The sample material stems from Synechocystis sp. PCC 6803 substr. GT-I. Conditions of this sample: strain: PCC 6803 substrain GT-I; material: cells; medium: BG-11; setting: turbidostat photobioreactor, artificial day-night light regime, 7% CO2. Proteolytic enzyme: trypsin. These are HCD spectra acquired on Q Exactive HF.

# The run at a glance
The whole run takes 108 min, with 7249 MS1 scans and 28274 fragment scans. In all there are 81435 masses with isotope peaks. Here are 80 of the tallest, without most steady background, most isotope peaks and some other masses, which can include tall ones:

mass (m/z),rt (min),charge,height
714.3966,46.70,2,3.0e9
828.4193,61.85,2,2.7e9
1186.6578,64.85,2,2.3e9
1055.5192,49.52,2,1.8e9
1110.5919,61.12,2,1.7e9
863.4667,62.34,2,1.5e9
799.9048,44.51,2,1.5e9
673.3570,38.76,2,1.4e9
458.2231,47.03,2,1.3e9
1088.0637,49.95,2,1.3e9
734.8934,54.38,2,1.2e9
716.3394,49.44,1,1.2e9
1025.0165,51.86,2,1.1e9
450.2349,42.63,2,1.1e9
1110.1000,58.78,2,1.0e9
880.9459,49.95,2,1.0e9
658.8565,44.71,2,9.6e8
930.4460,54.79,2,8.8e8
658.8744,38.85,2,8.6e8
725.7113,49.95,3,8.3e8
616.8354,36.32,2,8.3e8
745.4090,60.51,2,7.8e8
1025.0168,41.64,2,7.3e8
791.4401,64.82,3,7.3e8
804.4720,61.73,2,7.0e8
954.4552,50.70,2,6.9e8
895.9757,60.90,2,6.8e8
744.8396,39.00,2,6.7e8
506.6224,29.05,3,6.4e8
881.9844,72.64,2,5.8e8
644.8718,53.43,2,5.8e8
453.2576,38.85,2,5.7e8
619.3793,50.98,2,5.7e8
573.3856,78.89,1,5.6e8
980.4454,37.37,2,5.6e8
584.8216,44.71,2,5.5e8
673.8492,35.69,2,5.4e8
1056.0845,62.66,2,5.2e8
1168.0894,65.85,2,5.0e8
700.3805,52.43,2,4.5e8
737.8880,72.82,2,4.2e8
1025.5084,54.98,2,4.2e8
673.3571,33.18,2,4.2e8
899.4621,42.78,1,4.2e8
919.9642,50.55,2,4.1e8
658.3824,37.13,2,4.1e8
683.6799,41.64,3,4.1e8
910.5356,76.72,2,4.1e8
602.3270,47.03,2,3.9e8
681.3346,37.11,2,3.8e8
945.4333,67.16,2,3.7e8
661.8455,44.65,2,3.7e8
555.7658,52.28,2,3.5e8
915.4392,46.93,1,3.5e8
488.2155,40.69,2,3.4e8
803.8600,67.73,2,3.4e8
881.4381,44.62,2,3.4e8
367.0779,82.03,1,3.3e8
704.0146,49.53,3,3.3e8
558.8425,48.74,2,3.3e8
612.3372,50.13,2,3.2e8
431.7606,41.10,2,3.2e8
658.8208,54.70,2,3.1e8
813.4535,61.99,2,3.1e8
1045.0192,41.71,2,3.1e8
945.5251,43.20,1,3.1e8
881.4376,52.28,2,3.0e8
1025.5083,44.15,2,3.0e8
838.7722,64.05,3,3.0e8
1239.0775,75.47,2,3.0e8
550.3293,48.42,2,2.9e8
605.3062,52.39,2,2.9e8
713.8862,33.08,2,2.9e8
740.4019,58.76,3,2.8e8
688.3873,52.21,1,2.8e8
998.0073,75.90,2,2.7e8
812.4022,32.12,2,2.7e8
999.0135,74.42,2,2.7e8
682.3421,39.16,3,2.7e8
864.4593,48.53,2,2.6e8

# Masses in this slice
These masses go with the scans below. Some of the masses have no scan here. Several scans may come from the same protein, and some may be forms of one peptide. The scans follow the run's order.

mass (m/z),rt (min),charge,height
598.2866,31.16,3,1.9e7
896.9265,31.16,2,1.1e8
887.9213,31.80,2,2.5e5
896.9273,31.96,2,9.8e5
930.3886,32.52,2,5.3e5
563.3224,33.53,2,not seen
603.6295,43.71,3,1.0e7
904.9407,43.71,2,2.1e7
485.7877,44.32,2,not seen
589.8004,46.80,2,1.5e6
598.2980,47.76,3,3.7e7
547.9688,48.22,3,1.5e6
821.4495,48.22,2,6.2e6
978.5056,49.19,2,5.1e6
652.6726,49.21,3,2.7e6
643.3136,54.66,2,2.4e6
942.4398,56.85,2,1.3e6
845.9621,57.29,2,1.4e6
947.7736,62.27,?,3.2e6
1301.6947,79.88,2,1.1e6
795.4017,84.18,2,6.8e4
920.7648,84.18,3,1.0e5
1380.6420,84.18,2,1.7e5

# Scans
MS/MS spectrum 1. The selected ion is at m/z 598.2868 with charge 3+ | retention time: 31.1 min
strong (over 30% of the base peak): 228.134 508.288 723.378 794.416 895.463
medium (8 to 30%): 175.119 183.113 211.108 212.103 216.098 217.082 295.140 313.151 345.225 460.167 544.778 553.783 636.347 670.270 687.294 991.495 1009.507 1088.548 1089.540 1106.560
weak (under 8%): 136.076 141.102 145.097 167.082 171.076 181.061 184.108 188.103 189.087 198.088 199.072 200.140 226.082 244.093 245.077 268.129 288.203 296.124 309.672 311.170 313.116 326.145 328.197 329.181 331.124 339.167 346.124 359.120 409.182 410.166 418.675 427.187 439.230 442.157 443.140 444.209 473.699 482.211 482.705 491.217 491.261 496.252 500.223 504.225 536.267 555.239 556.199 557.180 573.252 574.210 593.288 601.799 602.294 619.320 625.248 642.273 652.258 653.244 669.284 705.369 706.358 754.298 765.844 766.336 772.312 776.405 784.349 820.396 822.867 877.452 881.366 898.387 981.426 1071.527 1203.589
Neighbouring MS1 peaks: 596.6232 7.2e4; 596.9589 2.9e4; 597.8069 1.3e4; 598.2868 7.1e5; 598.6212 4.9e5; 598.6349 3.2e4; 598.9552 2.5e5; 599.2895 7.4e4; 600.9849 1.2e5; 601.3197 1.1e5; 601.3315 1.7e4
Call: LNTDENPNTASQYGIR, 0.99
Protein: Thioredoxin (trxA, P52231)
Fragment assignments:
* 723.38 = y6
* 794.42 = y7
* 508.29 = y4
* 895.46 = y8
* 228.13 = b2
* 212.10 = internal-NP
* 1089.54 = y10-17
* 544.78 = y10-18^2+
* 345.23 = y3
* 636.35 = y5
* 1088.55 = y10-18
* 211.11 = b2-17
* 216.10 = internal-NT
* 687.29 = b6
* 175.12 = y1
* 460.17 = internal-NTDE
* 217.08 = internal-TD
* 313.15 = internal-PNT
* 295.14 = internal-PNT-18
* 553.78 = y10^2+
* 670.27 = b6-17
* 1106.56 = y10
* 1009.51 = y9
* 991.50 = y9-18
* 200.14 = a2
* 669.28 = b6-18
* 439.23 = y8-18^2+
* 346.12 = internal-TDE
* 619.32 = y5-17
* 877.45 = y8-18
* 427.19 = b4-17
* 136.08 = immonium Y
* 359.12 = internal-DEN
* 573.25 = b5
* 244.09 = internal-EN
* 329.18 = b3
* 199.07 = internal-TD-18
* 444.21 = b4
* 491.26 = y4-17
* 245.08 = internal-DE
* 198.09 = internal-NT-18
* 706.36 = y6-17
* 766.34 = b7-18
* 555.24 = b5-18
* 184.11 = internal-NP-28
* 288.20 = y2
* 188.10 = internal-NT-28
* 226.08 = internal-EN-18
* 331.12 = internal-NTD
* 981.43 = b9-18
* 496.25 = y9-18^2+
* 898.39 = b8
* 189.09 = internal-TD-28
* 601.80 = y11-18^2+
* 602.29 = y11-17^2+
* 705.37 = y6-18
* 311.17 = b3-18
* 881.37 = b8-17
* 313.12 = internal-NTD-18
* 776.41 = y7-18
* 328.20 = y3-17
* 784.35 = b7
* 326.15 = internal-NPN

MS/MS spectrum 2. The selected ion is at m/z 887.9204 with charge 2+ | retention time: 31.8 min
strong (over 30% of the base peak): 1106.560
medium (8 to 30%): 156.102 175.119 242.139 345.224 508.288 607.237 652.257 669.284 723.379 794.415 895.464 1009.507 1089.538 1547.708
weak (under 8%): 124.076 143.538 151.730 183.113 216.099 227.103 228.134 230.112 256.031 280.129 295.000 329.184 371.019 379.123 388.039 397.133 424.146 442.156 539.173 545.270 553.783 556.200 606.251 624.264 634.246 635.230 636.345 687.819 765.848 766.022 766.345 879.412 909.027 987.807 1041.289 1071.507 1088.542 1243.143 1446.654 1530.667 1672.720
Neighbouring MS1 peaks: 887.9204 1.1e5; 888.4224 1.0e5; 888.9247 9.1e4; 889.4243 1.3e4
Relative to scan 1, the neutral mass is about 18.01 Da lighter. The peaks in common include scan 1's y4, y5, y6, y7, y8, y9, y10 and y10^2+. Moved by the same mass: scan 1's b6 to 669.28.
Call: LNTD(-18.01)ENPNTASQYGIR, 0.80 / LNTDE(-18.01)NPNTASQYGIR, 0.10
Protein: Thioredoxin (trxA, P52231)
Fragment assignments for the first candidate:
* 1106.56 = y10
* 723.38 = y6
* 794.42 = y7
* 895.46 = y8
* 1089.54 = y10-17
* 1009.51 = y9
* 508.29 = y4
* 669.28 = b6
* 175.12 = y1
* 345.22 = y3
* 652.26 = b6-17
* 1547.71 = y14
* 553.78 = y10^2+
* 228.13 = b2
* 636.35 = y5
* 1446.65 = y13
* 879.41 = precursor-17^2+
* 442.16 = internal-NTD(-18.01)E
* 1088.54 = y10-18
* 766.35 = y14-17^2+ isotope
* 765.85 = y14-17^2+
* 329.18 = b3
* 216.10 = internal-NT
* 545.27 = y10-17^2+

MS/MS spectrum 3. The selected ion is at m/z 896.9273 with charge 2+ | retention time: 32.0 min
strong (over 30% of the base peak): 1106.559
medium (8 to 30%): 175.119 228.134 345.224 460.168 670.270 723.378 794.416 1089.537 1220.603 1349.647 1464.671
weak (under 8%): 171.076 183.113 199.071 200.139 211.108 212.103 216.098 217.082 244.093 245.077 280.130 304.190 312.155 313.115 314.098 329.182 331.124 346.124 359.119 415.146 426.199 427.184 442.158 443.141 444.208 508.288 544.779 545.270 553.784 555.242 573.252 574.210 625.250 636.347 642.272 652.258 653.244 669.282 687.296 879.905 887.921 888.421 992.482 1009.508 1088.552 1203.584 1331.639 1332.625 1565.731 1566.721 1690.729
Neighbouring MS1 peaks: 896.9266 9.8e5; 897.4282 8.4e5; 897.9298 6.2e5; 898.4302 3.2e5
The same neutral mass as scan 1, in a different charge state. Recurring here: that scan's y3, y4, y5, y6, y7, y9, y10 and y10^2+.
Call: LNTDENPNTASQYGIR, 0.99
Protein: Thioredoxin (trxA, P52231)
Fragment assignments:
* 1106.56 = y10
* 1220.60 = y11
* 723.38 = y6
* 228.13 = b2
* 794.42 = y7
* 460.17 = internal-NTDE
* 1089.54 = y10-17
* 1349.65 = y12
* 670.27 = b6-17
* 345.22 = y3
* 175.12 = y1
* 1464.67 = y13
* 508.29 = y4
* 1009.51 = y9
* 216.10 = internal-NT
* 553.78 = y10^2+
* 687.30 = b6
* 346.12 = internal-TDE
* 636.35 = y5
* 573.25 = b5
* 444.21 = b4
* 555.24 = b5-18
* 217.08 = internal-TD
* 1566.72 = y14 isotope
* 211.11 = b2-17
* 669.28 = b6-18
* 329.18 = b3
* 1565.73 = y14
* 359.12 = internal-DEN
* 426.20 = b4-18
* 1088.55 = y10-18
* 331.12 = internal-NTD
* 888.42 = precursor-17^2+
* 244.09 = internal-EN
* 200.14 = a2
* 545.27 = y10-17^2+
* 427.18 = b4-17
* 1332.63 = y12-17
* 1203.58 = y11-17
* 199.07 = internal-TD-18
* 544.78 = y10-18^2+
* 245.08 = internal-DE
* 1331.64 = y12-18
* 312.16 = b3-17
* 313.12 = internal-NTD-18
* 887.92 = precursor-18^2+
* 212.10 = internal-NP
* 992.48 = y9-17

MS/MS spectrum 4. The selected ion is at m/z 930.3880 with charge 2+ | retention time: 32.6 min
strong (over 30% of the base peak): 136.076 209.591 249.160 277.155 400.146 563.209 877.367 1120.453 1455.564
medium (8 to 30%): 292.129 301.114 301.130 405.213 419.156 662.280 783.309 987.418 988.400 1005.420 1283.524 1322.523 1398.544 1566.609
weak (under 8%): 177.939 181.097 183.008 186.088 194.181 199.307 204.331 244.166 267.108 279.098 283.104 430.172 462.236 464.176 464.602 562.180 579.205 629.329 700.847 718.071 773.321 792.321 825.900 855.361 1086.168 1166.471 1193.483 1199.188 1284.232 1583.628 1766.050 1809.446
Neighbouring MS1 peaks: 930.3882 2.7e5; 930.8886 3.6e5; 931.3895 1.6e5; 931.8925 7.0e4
Call: LYQGDYDQSQVYHED, 0.99
Protein: 1-(5-phosphoribosyl)-5-[(5-phosphoribosylamino)methylideneamino] imidazole-4-carboxamide isomerase (hisA, P74561)
Fragment assignments:
* 249.16 = a2
* 136.08 = immonium Y
* 1455.56 = y12
* 400.15 = y3
* 1120.45 = y9
* 563.21 = y4
* 277.16 = b2
* 877.37 = y7
* 1566.61 = y13-17
* 1283.52 = y10
* 783.31 = y13-18^2+
* 662.28 = y5
* 1005.42 = y8
* 301.11 = internal-QGD
* 292.13 = internal-YQ
* 301.13 = internal-YH
* 988.40 = y8-17
* 1398.54 = y11
* 987.42 = y8-18
* 405.21 = b3
* 464.18 = internal-YQGD
* 792.32 = y13^2+
* 855.36 = b7
* 279.10 = internal-DY
* 267.11 = internal-HE
* 1583.63 = y13
* 462.24 = b4
* 186.09 = internal-QG
* 430.17 = internal-YHE

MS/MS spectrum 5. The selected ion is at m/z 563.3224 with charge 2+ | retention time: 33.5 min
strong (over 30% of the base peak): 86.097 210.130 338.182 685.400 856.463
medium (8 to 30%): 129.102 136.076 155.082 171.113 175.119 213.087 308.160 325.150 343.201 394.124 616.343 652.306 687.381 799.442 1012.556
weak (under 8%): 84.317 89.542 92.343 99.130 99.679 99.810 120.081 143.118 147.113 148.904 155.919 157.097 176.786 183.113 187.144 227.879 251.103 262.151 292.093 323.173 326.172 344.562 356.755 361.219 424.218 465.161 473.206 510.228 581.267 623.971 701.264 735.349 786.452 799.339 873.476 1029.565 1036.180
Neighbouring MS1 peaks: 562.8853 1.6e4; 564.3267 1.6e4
Call: LGVGNPNLVSR, 0.99
Protein: histidine kinase (sll1334, P74537)
Fragment assignments:
* 685.40 = y6
* 856.46 = y8
* 86.10 = immonium L/I
* 799.44 = y7
* 129.10 = internal-GV-28
* 171.11 = b2
* 1012.56 = y10
* 175.12 = y1
* 343.20 = y6^2+
* 361.22 = y3
* 157.10 = internal-GV
* 262.15 = y2
* 143.12 = a2
* 424.22 = b5-17

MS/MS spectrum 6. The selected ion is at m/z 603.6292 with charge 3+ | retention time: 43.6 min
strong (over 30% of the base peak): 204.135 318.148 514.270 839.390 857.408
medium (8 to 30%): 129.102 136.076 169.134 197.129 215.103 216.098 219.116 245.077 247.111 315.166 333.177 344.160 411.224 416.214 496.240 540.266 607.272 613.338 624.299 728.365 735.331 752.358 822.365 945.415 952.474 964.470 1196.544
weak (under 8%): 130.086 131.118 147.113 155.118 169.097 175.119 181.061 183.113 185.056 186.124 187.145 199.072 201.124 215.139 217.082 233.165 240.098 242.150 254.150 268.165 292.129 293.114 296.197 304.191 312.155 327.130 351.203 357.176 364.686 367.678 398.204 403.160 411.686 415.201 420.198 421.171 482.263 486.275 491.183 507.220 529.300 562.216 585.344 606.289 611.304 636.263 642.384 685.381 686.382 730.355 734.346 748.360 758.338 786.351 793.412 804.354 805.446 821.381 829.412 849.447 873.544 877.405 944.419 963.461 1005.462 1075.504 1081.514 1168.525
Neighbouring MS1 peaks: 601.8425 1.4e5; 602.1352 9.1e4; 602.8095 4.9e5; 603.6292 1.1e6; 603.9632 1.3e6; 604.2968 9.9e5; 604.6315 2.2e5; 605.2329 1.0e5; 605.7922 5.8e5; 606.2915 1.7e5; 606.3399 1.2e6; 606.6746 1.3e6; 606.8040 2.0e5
Call: M(+15.99)VAPVVDEISQQYEGK, 0.99
Protein: Thioredoxin (trxA, P52231)
Fragment assignments:
* 839.39 = y7
* 318.15 = b3
* 204.14 = y2
* 514.27 = b5
* 857.41 = b8
* 411.22 = internal-PVVD
* 247.11 = b2
* 245.08 = internal-DE
* 496.24 = y4
* 219.12 = a2
* 613.34 = b6
* 624.30 = y5
* 136.08 = immonium Y
* 952.47 = y8
* 728.37 = b7
* 540.27 = internal-PVVDE
* 333.18 = y3
* 735.33 = y6-17
* 752.36 = y6
* 197.13 = internal-PV
* 315.17 = y3-18
* 607.27 = y5-17
* 216.10 = internal-SQ
* 215.10 = internal-VD
* 169.13 = internal-PV-28
* 1196.54 = y10
* 129.10 = y1-18
* 822.37 = y7-17
* 296.20 = internal-PVV
* 147.11 = y1
* 606.29 = y5-18
* 486.28 = a5
* 186.12 = y2-18
* 268.17 = internal-VAP
* 821.38 = y7-18
* 734.35 = y6-18
* 421.17 = internal-QYE
* 254.15 = b3-64
* 293.11 = internal-YE
* 1081.51 = y9
* 420.20 = y7^2+
* 130.09 = y1-17
* 507.22 = internal-SQQY
* 793.41 = b8-64
* 217.08 = internal-DE-28
* 403.16 = internal-QYE-18
* 292.13 = internal-QY
* 585.34 = a6
* 411.69 = y7-17^2+
* 201.12 = internal-IS
* 367.68 = y6-18^2+
* 169.10 = internal-AP
* 415.20 = b4
* 183.11 = b2-64
* 351.20 = b4-64
* 829.41 = a8

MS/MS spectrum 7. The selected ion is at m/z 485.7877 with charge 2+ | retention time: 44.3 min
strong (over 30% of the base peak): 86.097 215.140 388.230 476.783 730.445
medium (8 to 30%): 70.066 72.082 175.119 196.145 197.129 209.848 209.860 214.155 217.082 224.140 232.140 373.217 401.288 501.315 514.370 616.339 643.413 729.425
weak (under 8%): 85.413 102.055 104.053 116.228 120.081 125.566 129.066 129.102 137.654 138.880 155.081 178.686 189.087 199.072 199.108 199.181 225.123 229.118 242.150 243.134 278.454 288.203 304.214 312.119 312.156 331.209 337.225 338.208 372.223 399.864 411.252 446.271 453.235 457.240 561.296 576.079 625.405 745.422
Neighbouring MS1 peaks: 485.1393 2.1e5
Call: QLLDLGVGR, 0.99
Protein: 1-(5-phosphoribosyl)-5-[(5-phosphoribosylamino)methylideneamino] imidazole-4-carboxamide isomerase (hisA, P74561)
Fragment assignments:
* 86.10 = immonium L/I
* 476.78 = precursor-18^2+
* 388.23 = y4
* 616.34 = y6
* 501.32 = y5
* 729.43 = y7
* 214.16 = a2
* 175.12 = y1
* 72.08 = immonium V
* 224.14 = b2-18
* 232.14 = y2
* 242.15 = b2
* 331.21 = y3
* 229.12 = internal-LD
* 225.12 = b2-17
* 453.24 = b4-17
* 338.21 = b3-17
* 337.23 = b3-18

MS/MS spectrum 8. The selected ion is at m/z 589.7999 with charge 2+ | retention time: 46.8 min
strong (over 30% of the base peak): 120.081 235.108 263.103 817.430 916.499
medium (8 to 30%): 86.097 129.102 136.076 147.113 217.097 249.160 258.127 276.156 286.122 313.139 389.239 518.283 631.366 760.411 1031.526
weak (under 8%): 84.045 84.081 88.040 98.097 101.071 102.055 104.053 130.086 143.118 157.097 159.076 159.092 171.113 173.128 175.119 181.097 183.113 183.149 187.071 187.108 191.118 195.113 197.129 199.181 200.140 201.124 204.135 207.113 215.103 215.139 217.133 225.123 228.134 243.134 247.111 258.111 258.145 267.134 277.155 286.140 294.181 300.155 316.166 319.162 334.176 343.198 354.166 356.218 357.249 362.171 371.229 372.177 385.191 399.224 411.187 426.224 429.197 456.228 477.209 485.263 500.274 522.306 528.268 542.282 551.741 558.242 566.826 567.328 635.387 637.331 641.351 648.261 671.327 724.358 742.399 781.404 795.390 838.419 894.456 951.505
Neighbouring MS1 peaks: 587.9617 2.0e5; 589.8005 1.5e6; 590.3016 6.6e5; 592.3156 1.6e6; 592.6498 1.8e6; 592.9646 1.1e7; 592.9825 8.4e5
Call: FDVGEIELEK, 0.99
Protein: Processing protease (sll2009, P73669)
Fragment assignments:
* 120.08 = immonium F
* 817.43 = y7
* 263.10 = b2
* 235.11 = a2
* 916.50 = y8
* 86.10 = immonium L/I
* 1031.53 = y9
* 389.24 = y3
* 631.37 = y5
* 147.11 = y1
* 518.28 = y4
* 760.41 = y6
* 129.10 = y1-18
* 276.16 = y2
* 187.07 = internal-GE
* 243.13 = internal-EI
* 429.20 = internal-GEIE
* 258.15 = y2-18
* 84.08 = immonium K-17
* 130.09 = y1-17
* 300.16 = internal-GEI
* 187.11 = internal-DV-28
* 500.27 = y4-18
* 157.10 = internal-VG
* 286.14 = internal-VGE
* 102.06 = immonium E
* 362.17 = b3
* 84.05 = immonium E-18
* 372.18 = internal-EIE
* 215.14 = internal-EI-28
* 159.08 = internal-GE-28
* 356.22 = internal-IEL
* 354.17 = internal-EIE-18
* 399.22 = internal-VGEI
* 215.10 = internal-DV
* 485.26 = internal-EIEL
* 88.04 = immonium D
* 225.12 = internal-EI-18
* 334.18 = a3
* 742.40 = y6-18
* 371.23 = y3-18

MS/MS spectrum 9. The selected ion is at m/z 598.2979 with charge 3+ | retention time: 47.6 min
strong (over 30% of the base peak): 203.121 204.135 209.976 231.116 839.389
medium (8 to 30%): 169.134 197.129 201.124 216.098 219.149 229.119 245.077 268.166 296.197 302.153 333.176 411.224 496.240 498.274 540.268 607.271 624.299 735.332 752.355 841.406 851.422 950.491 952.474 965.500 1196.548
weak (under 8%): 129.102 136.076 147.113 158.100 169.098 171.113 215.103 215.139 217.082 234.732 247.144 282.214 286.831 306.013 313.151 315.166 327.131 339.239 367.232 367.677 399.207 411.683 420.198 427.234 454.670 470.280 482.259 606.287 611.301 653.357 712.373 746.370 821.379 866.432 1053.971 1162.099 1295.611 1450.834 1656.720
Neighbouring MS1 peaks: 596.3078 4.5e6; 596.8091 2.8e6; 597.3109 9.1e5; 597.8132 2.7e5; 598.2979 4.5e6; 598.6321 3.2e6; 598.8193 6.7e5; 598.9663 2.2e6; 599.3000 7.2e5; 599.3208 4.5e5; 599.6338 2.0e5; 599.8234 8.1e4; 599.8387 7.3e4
Against scan 6, the neutral mass is about 15.99 Da lighter. Recurring here: that scan's y3, y4, y5, y6, y7, y7^2+, y8 and y10. Moved by the same mass: scan 6's b2 to 231.12, b3 to 302.15, b4 to 399.21, b5 to 498.27, b7 to 712.37.
Call: MVAPVVDEISQQYEGK, 0.99
Protein: Thioredoxin (trxA, P52231)
Fragment assignments:
* 839.39 = y7
* 203.12 = a2
* 204.14 = y2
* 231.12 = b2
* 496.24 = y4
* 411.22 = internal-PVVD
* 841.41 = b8
* 197.13 = internal-PV
* 498.27 = b5
* 540.27 = internal-PVVDE
* 169.13 = internal-PV-28
* 624.30 = y5
* 302.15 = b3
* 245.08 = internal-DE
* 201.12 = internal-IS
* 952.47 = y8
* 752.36 = y6
* 333.18 = y3
* 607.27 = y5-17
* 735.33 = y6-17
* 268.17 = internal-VAP
* 296.20 = internal-PVV
* 1196.55 = y10
* 216.10 = internal-SQ
* 129.10 = y1-18
* 215.10 = internal-VD
* 367.68 = y6-18^2+
* 712.37 = b7
* 367.23 = internal-VAPV
* 169.10 = internal-AP
* 1295.61 = y11
* 136.08 = immonium Y
* 217.08 = internal-DE-28
* 315.17 = y3-18
* 399.21 = b4
* 470.28 = a5
* 821.38 = y7-18
* 746.37 = y13^2+
* 147.11 = y1
* 411.68 = y7-17^2+
* 606.29 = y5-18
* 171.11 = internal-VA
* 420.20 = y7^2+

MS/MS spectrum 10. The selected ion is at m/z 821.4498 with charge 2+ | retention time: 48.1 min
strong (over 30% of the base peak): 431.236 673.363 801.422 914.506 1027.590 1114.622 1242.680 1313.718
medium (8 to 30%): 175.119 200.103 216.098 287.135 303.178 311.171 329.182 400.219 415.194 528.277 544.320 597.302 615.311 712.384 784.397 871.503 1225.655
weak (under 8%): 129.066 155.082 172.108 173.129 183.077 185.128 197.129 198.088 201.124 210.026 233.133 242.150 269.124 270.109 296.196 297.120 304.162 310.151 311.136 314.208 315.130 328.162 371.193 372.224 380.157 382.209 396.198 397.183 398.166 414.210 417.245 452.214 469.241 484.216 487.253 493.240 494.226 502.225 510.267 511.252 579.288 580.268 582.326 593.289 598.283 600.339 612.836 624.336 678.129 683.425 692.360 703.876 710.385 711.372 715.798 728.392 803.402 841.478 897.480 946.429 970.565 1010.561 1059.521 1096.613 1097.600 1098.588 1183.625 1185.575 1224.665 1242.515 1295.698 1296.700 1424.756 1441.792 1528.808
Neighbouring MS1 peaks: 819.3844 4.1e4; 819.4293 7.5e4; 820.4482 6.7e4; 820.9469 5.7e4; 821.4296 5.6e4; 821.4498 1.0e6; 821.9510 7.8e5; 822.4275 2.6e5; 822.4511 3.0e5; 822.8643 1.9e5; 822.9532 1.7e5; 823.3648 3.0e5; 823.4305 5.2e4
Call: ISQAQSLLQEIQQR, 0.99
Protein: Sll0162 protein (sll0162, Q55564)
Fragment assignments:
* 1114.62 = y9
* 914.51 = y7
* 801.42 = y6
* 1242.68 = y10
* 1313.72 = y11
* 1027.59 = y8
* 431.24 = y3
* 673.36 = y5
* 544.32 = y4
* 311.17 = b3-18
* 400.22 = b4
* 216.10 = internal-SQ
* 329.18 = b3
* 175.12 = y1
* 303.18 = y2
* 287.14 = internal-SQA
* 200.10 = internal-QA
* 415.19 = internal-SQAQ
* 1225.66 = y10-17
* 712.38 = y12-18^2+
* 615.31 = b6
* 528.28 = b5
* 597.30 = b6-18
* 784.40 = y6-17
* 201.12 = b2
* 328.16 = internal-QAQ
* 1097.60 = y9-17
* 728.39 = b7
* 382.21 = b4-18
* 511.25 = b5-17
* 897.48 = y7-17
* 612.84 = y10-18^2+
* 710.39 = b7-18
* 1296.70 = y11-17
* 173.13 = a2
* 1224.67 = y10-18
* 510.27 = b5-18
* 414.21 = y3-17
* 1098.59 = b10
* 172.11 = internal-QA-28
* 1424.76 = y12-17
* 1528.81 = y13
* 1010.56 = y8-17
* 314.21 = internal-SLL
* 371.19 = internal-LQE
* 372.22 = a4
* 841.48 = b8
* 242.15 = internal-LQ
* 598.28 = b6-17
* 711.37 = b7-17
* 1096.61 = y9-18
* 296.20 = internal-SLL-18
* 269.12 = internal-SQA-18
* 198.09 = internal-SQ-18
* 1295.70 = y11-18

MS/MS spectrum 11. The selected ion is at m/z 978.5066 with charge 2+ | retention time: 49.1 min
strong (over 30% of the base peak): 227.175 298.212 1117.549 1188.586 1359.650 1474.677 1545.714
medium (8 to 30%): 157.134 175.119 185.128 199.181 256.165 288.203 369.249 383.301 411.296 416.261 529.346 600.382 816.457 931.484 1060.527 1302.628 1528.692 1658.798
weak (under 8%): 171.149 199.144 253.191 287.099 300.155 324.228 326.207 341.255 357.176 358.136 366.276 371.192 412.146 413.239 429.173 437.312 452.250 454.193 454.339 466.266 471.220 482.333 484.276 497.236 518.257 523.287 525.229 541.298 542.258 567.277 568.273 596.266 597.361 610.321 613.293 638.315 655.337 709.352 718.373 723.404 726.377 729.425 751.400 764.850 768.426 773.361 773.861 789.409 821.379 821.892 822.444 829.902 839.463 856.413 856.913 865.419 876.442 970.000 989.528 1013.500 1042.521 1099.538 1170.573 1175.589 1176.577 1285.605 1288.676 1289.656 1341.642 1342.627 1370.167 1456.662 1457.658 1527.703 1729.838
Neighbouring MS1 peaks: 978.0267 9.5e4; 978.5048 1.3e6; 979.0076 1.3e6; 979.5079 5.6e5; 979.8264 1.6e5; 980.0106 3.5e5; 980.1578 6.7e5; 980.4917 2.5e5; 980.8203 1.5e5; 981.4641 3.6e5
Call: LLAIADGNAGEDSEALQLR, 0.99
Protein: Homoserine dehydrogenase (hom, P52986)
Fragment assignments:
* 298.21 = b3
* 1117.55 = y10
* 1545.71 = y15
* 227.18 = b2
* 1474.68 = y14
* 1359.65 = y13
* 1188.59 = y11
* 816.46 = y7
* 369.25 = internal-LAIA
* 199.18 = a2
* 931.48 = y8
* 416.26 = y3
* 600.38 = y5
* 383.30 = a4
* 1302.63 = y12
* 185.13 = internal-LA
* 157.13 = internal-LA-28
* 288.20 = y2
* 1060.53 = y9
* 175.12 = y1
* 529.35 = y4
* 411.30 = b4
* 1658.80 = y16
* 1528.69 = y15-17
* 256.17 = internal-AIA
* 371.19 = internal-AIAD
* 1729.84 = y17
* 839.46 = b9
* 729.43 = y6
* 1457.66 = y14-17
* 1527.70 = y15-18
* 300.16 = internal-IAD
* 1342.63 = y13-17
* 358.14 = internal-ADGN
* 454.34 = a5
* 482.33 = b5
* 597.36 = b6
* 1099.54 = y10-18
* 829.90 = y16^2+
* 764.85 = y15-17^2+
* 751.40 = b8-17
* 1456.66 = y14-18
* 768.43 = b8
* 773.86 = y15^2+ isotope
* 1285.61 = y12-17
* 970.00 = precursor-17^2+
* 773.36 = y15^2+
* 856.91 = y17-17^2+
* 287.10 = internal-DGN
* 357.18 = internal-IADG
* 856.41 = y17-18^2+
* 865.42 = y17^2+
* 1341.64 = y13-18
* 1042.52 = y9-18
* 1170.57 = y11-18

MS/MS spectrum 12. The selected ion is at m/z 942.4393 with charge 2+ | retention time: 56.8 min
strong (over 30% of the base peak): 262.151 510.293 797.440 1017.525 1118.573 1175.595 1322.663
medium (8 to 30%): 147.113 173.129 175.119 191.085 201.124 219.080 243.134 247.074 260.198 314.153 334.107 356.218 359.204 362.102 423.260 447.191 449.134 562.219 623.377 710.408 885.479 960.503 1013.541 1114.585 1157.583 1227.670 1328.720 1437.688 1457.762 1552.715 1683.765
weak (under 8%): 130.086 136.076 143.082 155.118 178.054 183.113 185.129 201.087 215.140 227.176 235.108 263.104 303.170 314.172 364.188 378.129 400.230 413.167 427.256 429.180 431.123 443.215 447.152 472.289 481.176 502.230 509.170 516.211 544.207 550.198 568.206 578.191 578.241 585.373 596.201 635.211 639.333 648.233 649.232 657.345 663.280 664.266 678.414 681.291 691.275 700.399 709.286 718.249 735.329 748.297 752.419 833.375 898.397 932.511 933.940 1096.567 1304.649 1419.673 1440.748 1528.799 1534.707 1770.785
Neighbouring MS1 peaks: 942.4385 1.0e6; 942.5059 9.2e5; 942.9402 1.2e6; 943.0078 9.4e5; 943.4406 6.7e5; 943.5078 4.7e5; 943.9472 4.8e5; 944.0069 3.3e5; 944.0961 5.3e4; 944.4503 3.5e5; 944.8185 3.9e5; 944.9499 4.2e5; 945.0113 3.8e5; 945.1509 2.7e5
Call: LSMDDFGTGYSSLSYLK, 0.99
Protein: Uncharacterized protein sll1895 (sll1895, P74101)
Fragment assignments:
* 1175.60 = y11
* 1017.53 = y9
* 1118.57 = y10
* 1322.66 = y12
* 797.44 = y7
* 510.29 = y4
* 1552.72 = y14
* 201.12 = b2
* 362.10 = internal-MDD
* 1437.69 = y13
* 960.50 = y8
* 449.13 = internal-SMDD
* 710.41 = y6
* 173.13 = a2
* 147.11 = y1
* 334.11 = internal-SMD
* 260.20 = y2
* 423.26 = y3
* 1157.58 = y11-18
* 314.15 = b3-18
* 623.38 = y5
* 562.22 = b5
* 219.08 = internal-SM
* 447.19 = b4
* 191.09 = internal-SM-28
* 247.07 = internal-MD
* 1683.77 = y15
* 378.13 = internal-DDF
* 183.11 = b2-18
* 544.21 = b5-18
* 136.08 = immonium Y
* 681.29 = a6
* 1534.71 = y14-18
* 130.09 = y1-17
* 709.29 = b6
* 1419.67 = y13-18
* 833.38 = y15-18^2+
* 263.10 = internal-DF
* 364.19 = internal-LSY
* 235.11 = internal-DF-28
* 691.28 = b6-18
* 1304.65 = y12-18
* 1770.79 = y16
* 509.17 = internal-MDDF
* 748.30 = b7-18
* 429.18 = b4-18

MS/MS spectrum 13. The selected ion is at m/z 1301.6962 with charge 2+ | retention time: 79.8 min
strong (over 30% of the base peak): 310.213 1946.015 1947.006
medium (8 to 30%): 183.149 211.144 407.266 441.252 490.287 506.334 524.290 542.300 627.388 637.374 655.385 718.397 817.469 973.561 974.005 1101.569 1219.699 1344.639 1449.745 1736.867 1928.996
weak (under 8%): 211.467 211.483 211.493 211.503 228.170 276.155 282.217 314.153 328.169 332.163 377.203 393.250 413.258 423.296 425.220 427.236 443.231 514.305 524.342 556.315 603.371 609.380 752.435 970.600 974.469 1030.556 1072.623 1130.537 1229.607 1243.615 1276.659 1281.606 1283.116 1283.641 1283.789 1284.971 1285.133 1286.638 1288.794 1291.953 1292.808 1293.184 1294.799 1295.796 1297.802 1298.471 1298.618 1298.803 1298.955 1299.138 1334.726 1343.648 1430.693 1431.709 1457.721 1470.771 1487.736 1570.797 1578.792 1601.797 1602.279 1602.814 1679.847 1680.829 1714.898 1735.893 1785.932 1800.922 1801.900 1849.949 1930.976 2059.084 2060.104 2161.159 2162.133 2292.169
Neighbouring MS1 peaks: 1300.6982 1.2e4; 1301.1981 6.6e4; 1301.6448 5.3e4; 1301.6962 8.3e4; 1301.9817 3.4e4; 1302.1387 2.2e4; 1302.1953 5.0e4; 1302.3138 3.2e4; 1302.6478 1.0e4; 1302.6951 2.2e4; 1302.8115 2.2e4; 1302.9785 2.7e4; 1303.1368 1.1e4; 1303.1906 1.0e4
Call: no peptide assigned

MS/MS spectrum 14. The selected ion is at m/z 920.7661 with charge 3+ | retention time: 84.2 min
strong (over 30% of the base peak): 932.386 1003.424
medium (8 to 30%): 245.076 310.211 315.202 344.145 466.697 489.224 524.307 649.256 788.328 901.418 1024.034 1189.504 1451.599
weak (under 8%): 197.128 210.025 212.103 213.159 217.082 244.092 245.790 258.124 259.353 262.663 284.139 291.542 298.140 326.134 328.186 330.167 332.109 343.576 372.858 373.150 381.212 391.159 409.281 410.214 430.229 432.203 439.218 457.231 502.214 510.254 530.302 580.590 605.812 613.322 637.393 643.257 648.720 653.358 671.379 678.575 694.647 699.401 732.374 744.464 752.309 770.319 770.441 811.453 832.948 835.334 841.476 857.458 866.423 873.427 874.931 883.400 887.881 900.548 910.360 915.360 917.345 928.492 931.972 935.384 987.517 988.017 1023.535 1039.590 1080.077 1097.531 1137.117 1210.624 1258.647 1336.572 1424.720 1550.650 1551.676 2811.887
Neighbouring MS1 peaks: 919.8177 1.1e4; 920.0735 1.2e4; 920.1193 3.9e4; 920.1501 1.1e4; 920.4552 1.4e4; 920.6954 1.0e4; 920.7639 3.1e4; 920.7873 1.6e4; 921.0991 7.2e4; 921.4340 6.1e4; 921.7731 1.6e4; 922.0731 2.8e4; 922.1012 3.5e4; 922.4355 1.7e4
Call: EDVLDSELPVLVDFWAPWC(+57.02)GPC(+57.02)R, 0.99
Protein: Thioredoxin (trxA, P52231)
Fragment assignments:
* 932.39 = y7
* 1003.42 = y8
* 466.70 = y7^2+
* 1189.50 = y9
* 649.26 = y5
* 901.42 = b8
* 489.22 = y4
* 1451.60 = y11
* 245.08 = b2
* 788.33 = b7
* 310.21 = internal-LPV
* 524.31 = internal-PVLVD
* 344.15 = b3
* 328.19 = internal-DVL
* 835.33 = y6
* 1336.57 = y10
* 502.21 = y8^2+
* 197.13 = internal-PV
* 1097.53 = b10
* 770.32 = b7-18
* 1210.62 = b11
* 284.14 = internal-PW
* 915.36 = y7-17
* 409.28 = internal-PVLV
* 1424.72 = b13
* 326.13 = b3-18
* 671.38 = internal-PVLVDF
* 883.40 = b8-18
* 432.20 = y3
* 439.22 = b4-18
* 457.23 = b4
* 330.17 = internal-SEL
* 332.11 = internal-DSE
* 213.16 = internal-VL
* 217.08 = a2
* 258.12 = internal-WA

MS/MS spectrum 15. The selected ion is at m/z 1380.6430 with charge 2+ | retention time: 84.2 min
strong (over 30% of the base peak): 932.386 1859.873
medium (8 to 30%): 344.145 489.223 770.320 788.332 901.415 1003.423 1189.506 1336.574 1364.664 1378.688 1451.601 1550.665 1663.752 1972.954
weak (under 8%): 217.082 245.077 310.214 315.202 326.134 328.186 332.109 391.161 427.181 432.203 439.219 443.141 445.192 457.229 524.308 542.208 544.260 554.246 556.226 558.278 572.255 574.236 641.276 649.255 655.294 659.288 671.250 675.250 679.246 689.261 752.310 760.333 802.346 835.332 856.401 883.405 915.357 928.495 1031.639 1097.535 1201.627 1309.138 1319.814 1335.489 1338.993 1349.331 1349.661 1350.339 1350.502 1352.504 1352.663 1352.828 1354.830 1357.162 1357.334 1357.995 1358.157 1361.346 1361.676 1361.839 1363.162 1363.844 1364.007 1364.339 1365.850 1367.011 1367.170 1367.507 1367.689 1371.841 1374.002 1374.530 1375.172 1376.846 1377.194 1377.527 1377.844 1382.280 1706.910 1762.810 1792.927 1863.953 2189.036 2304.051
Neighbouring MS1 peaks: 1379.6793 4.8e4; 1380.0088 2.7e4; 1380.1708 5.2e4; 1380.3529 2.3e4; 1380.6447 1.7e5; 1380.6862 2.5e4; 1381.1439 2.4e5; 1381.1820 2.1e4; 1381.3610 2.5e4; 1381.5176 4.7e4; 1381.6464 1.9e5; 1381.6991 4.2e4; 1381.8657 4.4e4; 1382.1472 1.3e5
Same neutral mass as scan 14, at another charge and at about the same time. The peaks in common include scan 14's y4, y5, y6, y7, y8, y9, y10 and y11.
Call: EDVLDSELPVLVDFWAPWC(+57.02)GPC(+57.02)R, 0.99
Protein: Thioredoxin (trxA, P52231)
Fragment assignments:
* 1859.87 = y15
* 932.39 = y7
* 1451.60 = y11
* 1003.42 = y8
* 1336.57 = y10
* 1663.75 = y13
* 1550.67 = y12
* 788.33 = b7
* 1189.51 = y9
* 770.32 = b7-18
* 901.42 = b8
* 344.15 = b3
* 489.22 = y4
* 1972.95 = y16
* 883.41 = b8-18
* 572.26 = b5
* 554.25 = b5-18
* 524.31 = internal-PVLVD
* 641.28 = b6-18
* 457.23 = b4
* 445.19 = internal-LDSE
* 659.29 = b6
* 245.08 = b2
* 328.19 = internal-DVL
* 439.22 = b4-18
* 649.26 = y5
* 2189.04 = y18
* 310.21 = internal-LPV
* 915.36 = y7-17
* 544.26 = a5
* 760.33 = a7
* 1762.81 = y14
* 2304.05 = y19
* 1097.54 = b10
* 217.08 = a2
* 432.20 = y3
* 326.13 = b3-18
* 835.33 = y6
* 332.11 = internal-DSE

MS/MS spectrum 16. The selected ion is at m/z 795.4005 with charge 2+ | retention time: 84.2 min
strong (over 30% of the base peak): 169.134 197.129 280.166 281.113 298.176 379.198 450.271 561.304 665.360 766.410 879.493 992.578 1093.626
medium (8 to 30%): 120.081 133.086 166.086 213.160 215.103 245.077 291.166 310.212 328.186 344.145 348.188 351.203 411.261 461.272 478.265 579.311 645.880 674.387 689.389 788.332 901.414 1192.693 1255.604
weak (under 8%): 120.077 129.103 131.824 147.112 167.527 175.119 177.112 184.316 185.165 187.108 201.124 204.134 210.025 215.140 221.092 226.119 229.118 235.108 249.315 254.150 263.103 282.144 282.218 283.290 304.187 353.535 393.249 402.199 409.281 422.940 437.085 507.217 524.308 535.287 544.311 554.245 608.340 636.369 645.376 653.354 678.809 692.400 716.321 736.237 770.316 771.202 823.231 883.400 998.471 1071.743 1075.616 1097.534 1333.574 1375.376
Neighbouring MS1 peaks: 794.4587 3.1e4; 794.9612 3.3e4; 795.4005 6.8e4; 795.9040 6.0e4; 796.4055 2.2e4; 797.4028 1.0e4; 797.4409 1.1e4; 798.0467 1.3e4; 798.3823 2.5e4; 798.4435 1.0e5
Relative to scan 15, the neutral mass is about 1170.48 Da lighter. The two peak together, so the shorter may have broken off the longer in the ion source. Recurring here: scan 15's b2, b3, b7, b8 and b10. Shifted by that mass: scan 15's y10 to 166.09 (y1 here), y11 to 281.11 (y2 here), y15 to 689.39 (y6 here).
Call: EDVLDSELPVLVDF, 0.99
Protein: Thioredoxin (trxA, P52231)
Fragment assignments:
* 281.11 = y2
* 166.09 = y1
* 120.08 = immonium F
* 901.41 = b8
* 788.33 = b7
* 689.39 = y6
* 245.08 = b2
* 344.15 = b3
* 770.32 = b7-18
* 263.10 = y2-18
* 554.25 = b5-18
* 883.40 = b8-18
* 1097.53 = b10
* 998.47 = b9

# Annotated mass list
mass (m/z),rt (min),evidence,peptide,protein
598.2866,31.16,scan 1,LNTDENPNTASQYGIR,trxA
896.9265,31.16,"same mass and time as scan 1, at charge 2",LNTDENPNTASQYGIR,trxA
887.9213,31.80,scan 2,LNTD(-18.01)ENPNTASQYGIR (site uncertain),trxA
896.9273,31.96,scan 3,LNTDENPNTASQYGIR,trxA
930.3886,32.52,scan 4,LYQGDYDQSQVYHED,hisA
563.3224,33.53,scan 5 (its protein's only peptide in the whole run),LGVGNPNLVSR,histidine kinase (P74537) (rests on one peptide)
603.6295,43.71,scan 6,M(+15.99)VAPVVDEISQQYEGK,trxA
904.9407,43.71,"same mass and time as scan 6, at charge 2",M(+15.99)VAPVVDEISQQYEGK,trxA
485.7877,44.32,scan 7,QLLDLGVGR,hisA
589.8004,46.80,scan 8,FDVGEIELEK,Processing protease (P73669)
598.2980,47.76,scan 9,MVAPVVDEISQQYEGK,trxA
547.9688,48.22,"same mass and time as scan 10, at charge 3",ISQAQSLLQEIQQR,Sll0162 protein (Q55564)
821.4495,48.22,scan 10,ISQAQSLLQEIQQR,Sll0162 protein (Q55564)
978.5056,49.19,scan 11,LLAIADGNAGEDSEALQLR,hom
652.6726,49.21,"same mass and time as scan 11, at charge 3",LLAIADGNAGEDSEALQLR,hom
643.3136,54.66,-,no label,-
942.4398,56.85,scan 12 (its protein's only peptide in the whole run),LSMDDFGTGYSSLSYLK,sll1895 (rests on one peptide)
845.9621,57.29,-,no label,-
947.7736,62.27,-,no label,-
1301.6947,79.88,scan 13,no label,-
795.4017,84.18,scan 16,EDVLDSELPVLVDF,trxA
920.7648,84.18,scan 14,EDVLDSELPVLVDFWAPWC(+57.02)GPC(+57.02)R,trxA
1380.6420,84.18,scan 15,EDVLDSELPVLVDFWAPWC(+57.02)GPC(+57.02)R,trxA

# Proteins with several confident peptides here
- Scans 1, 2, 3, 6, 9, 14, 15 and 16: 4 peptides of Thioredoxin (trxA, P52231). These scans cover residues 14-52 and 58-73 of its 107 residues.
- Scans 4 and 7: 2 peptides of 1-(5-phosphoribosyl)-5-[(5-phosphoribosylamino)methylideneamino] imidazole-4-carboxamide isomerase (hisA, P74561). These scans cover residues 17-31 and 91-99 of its 256 residues.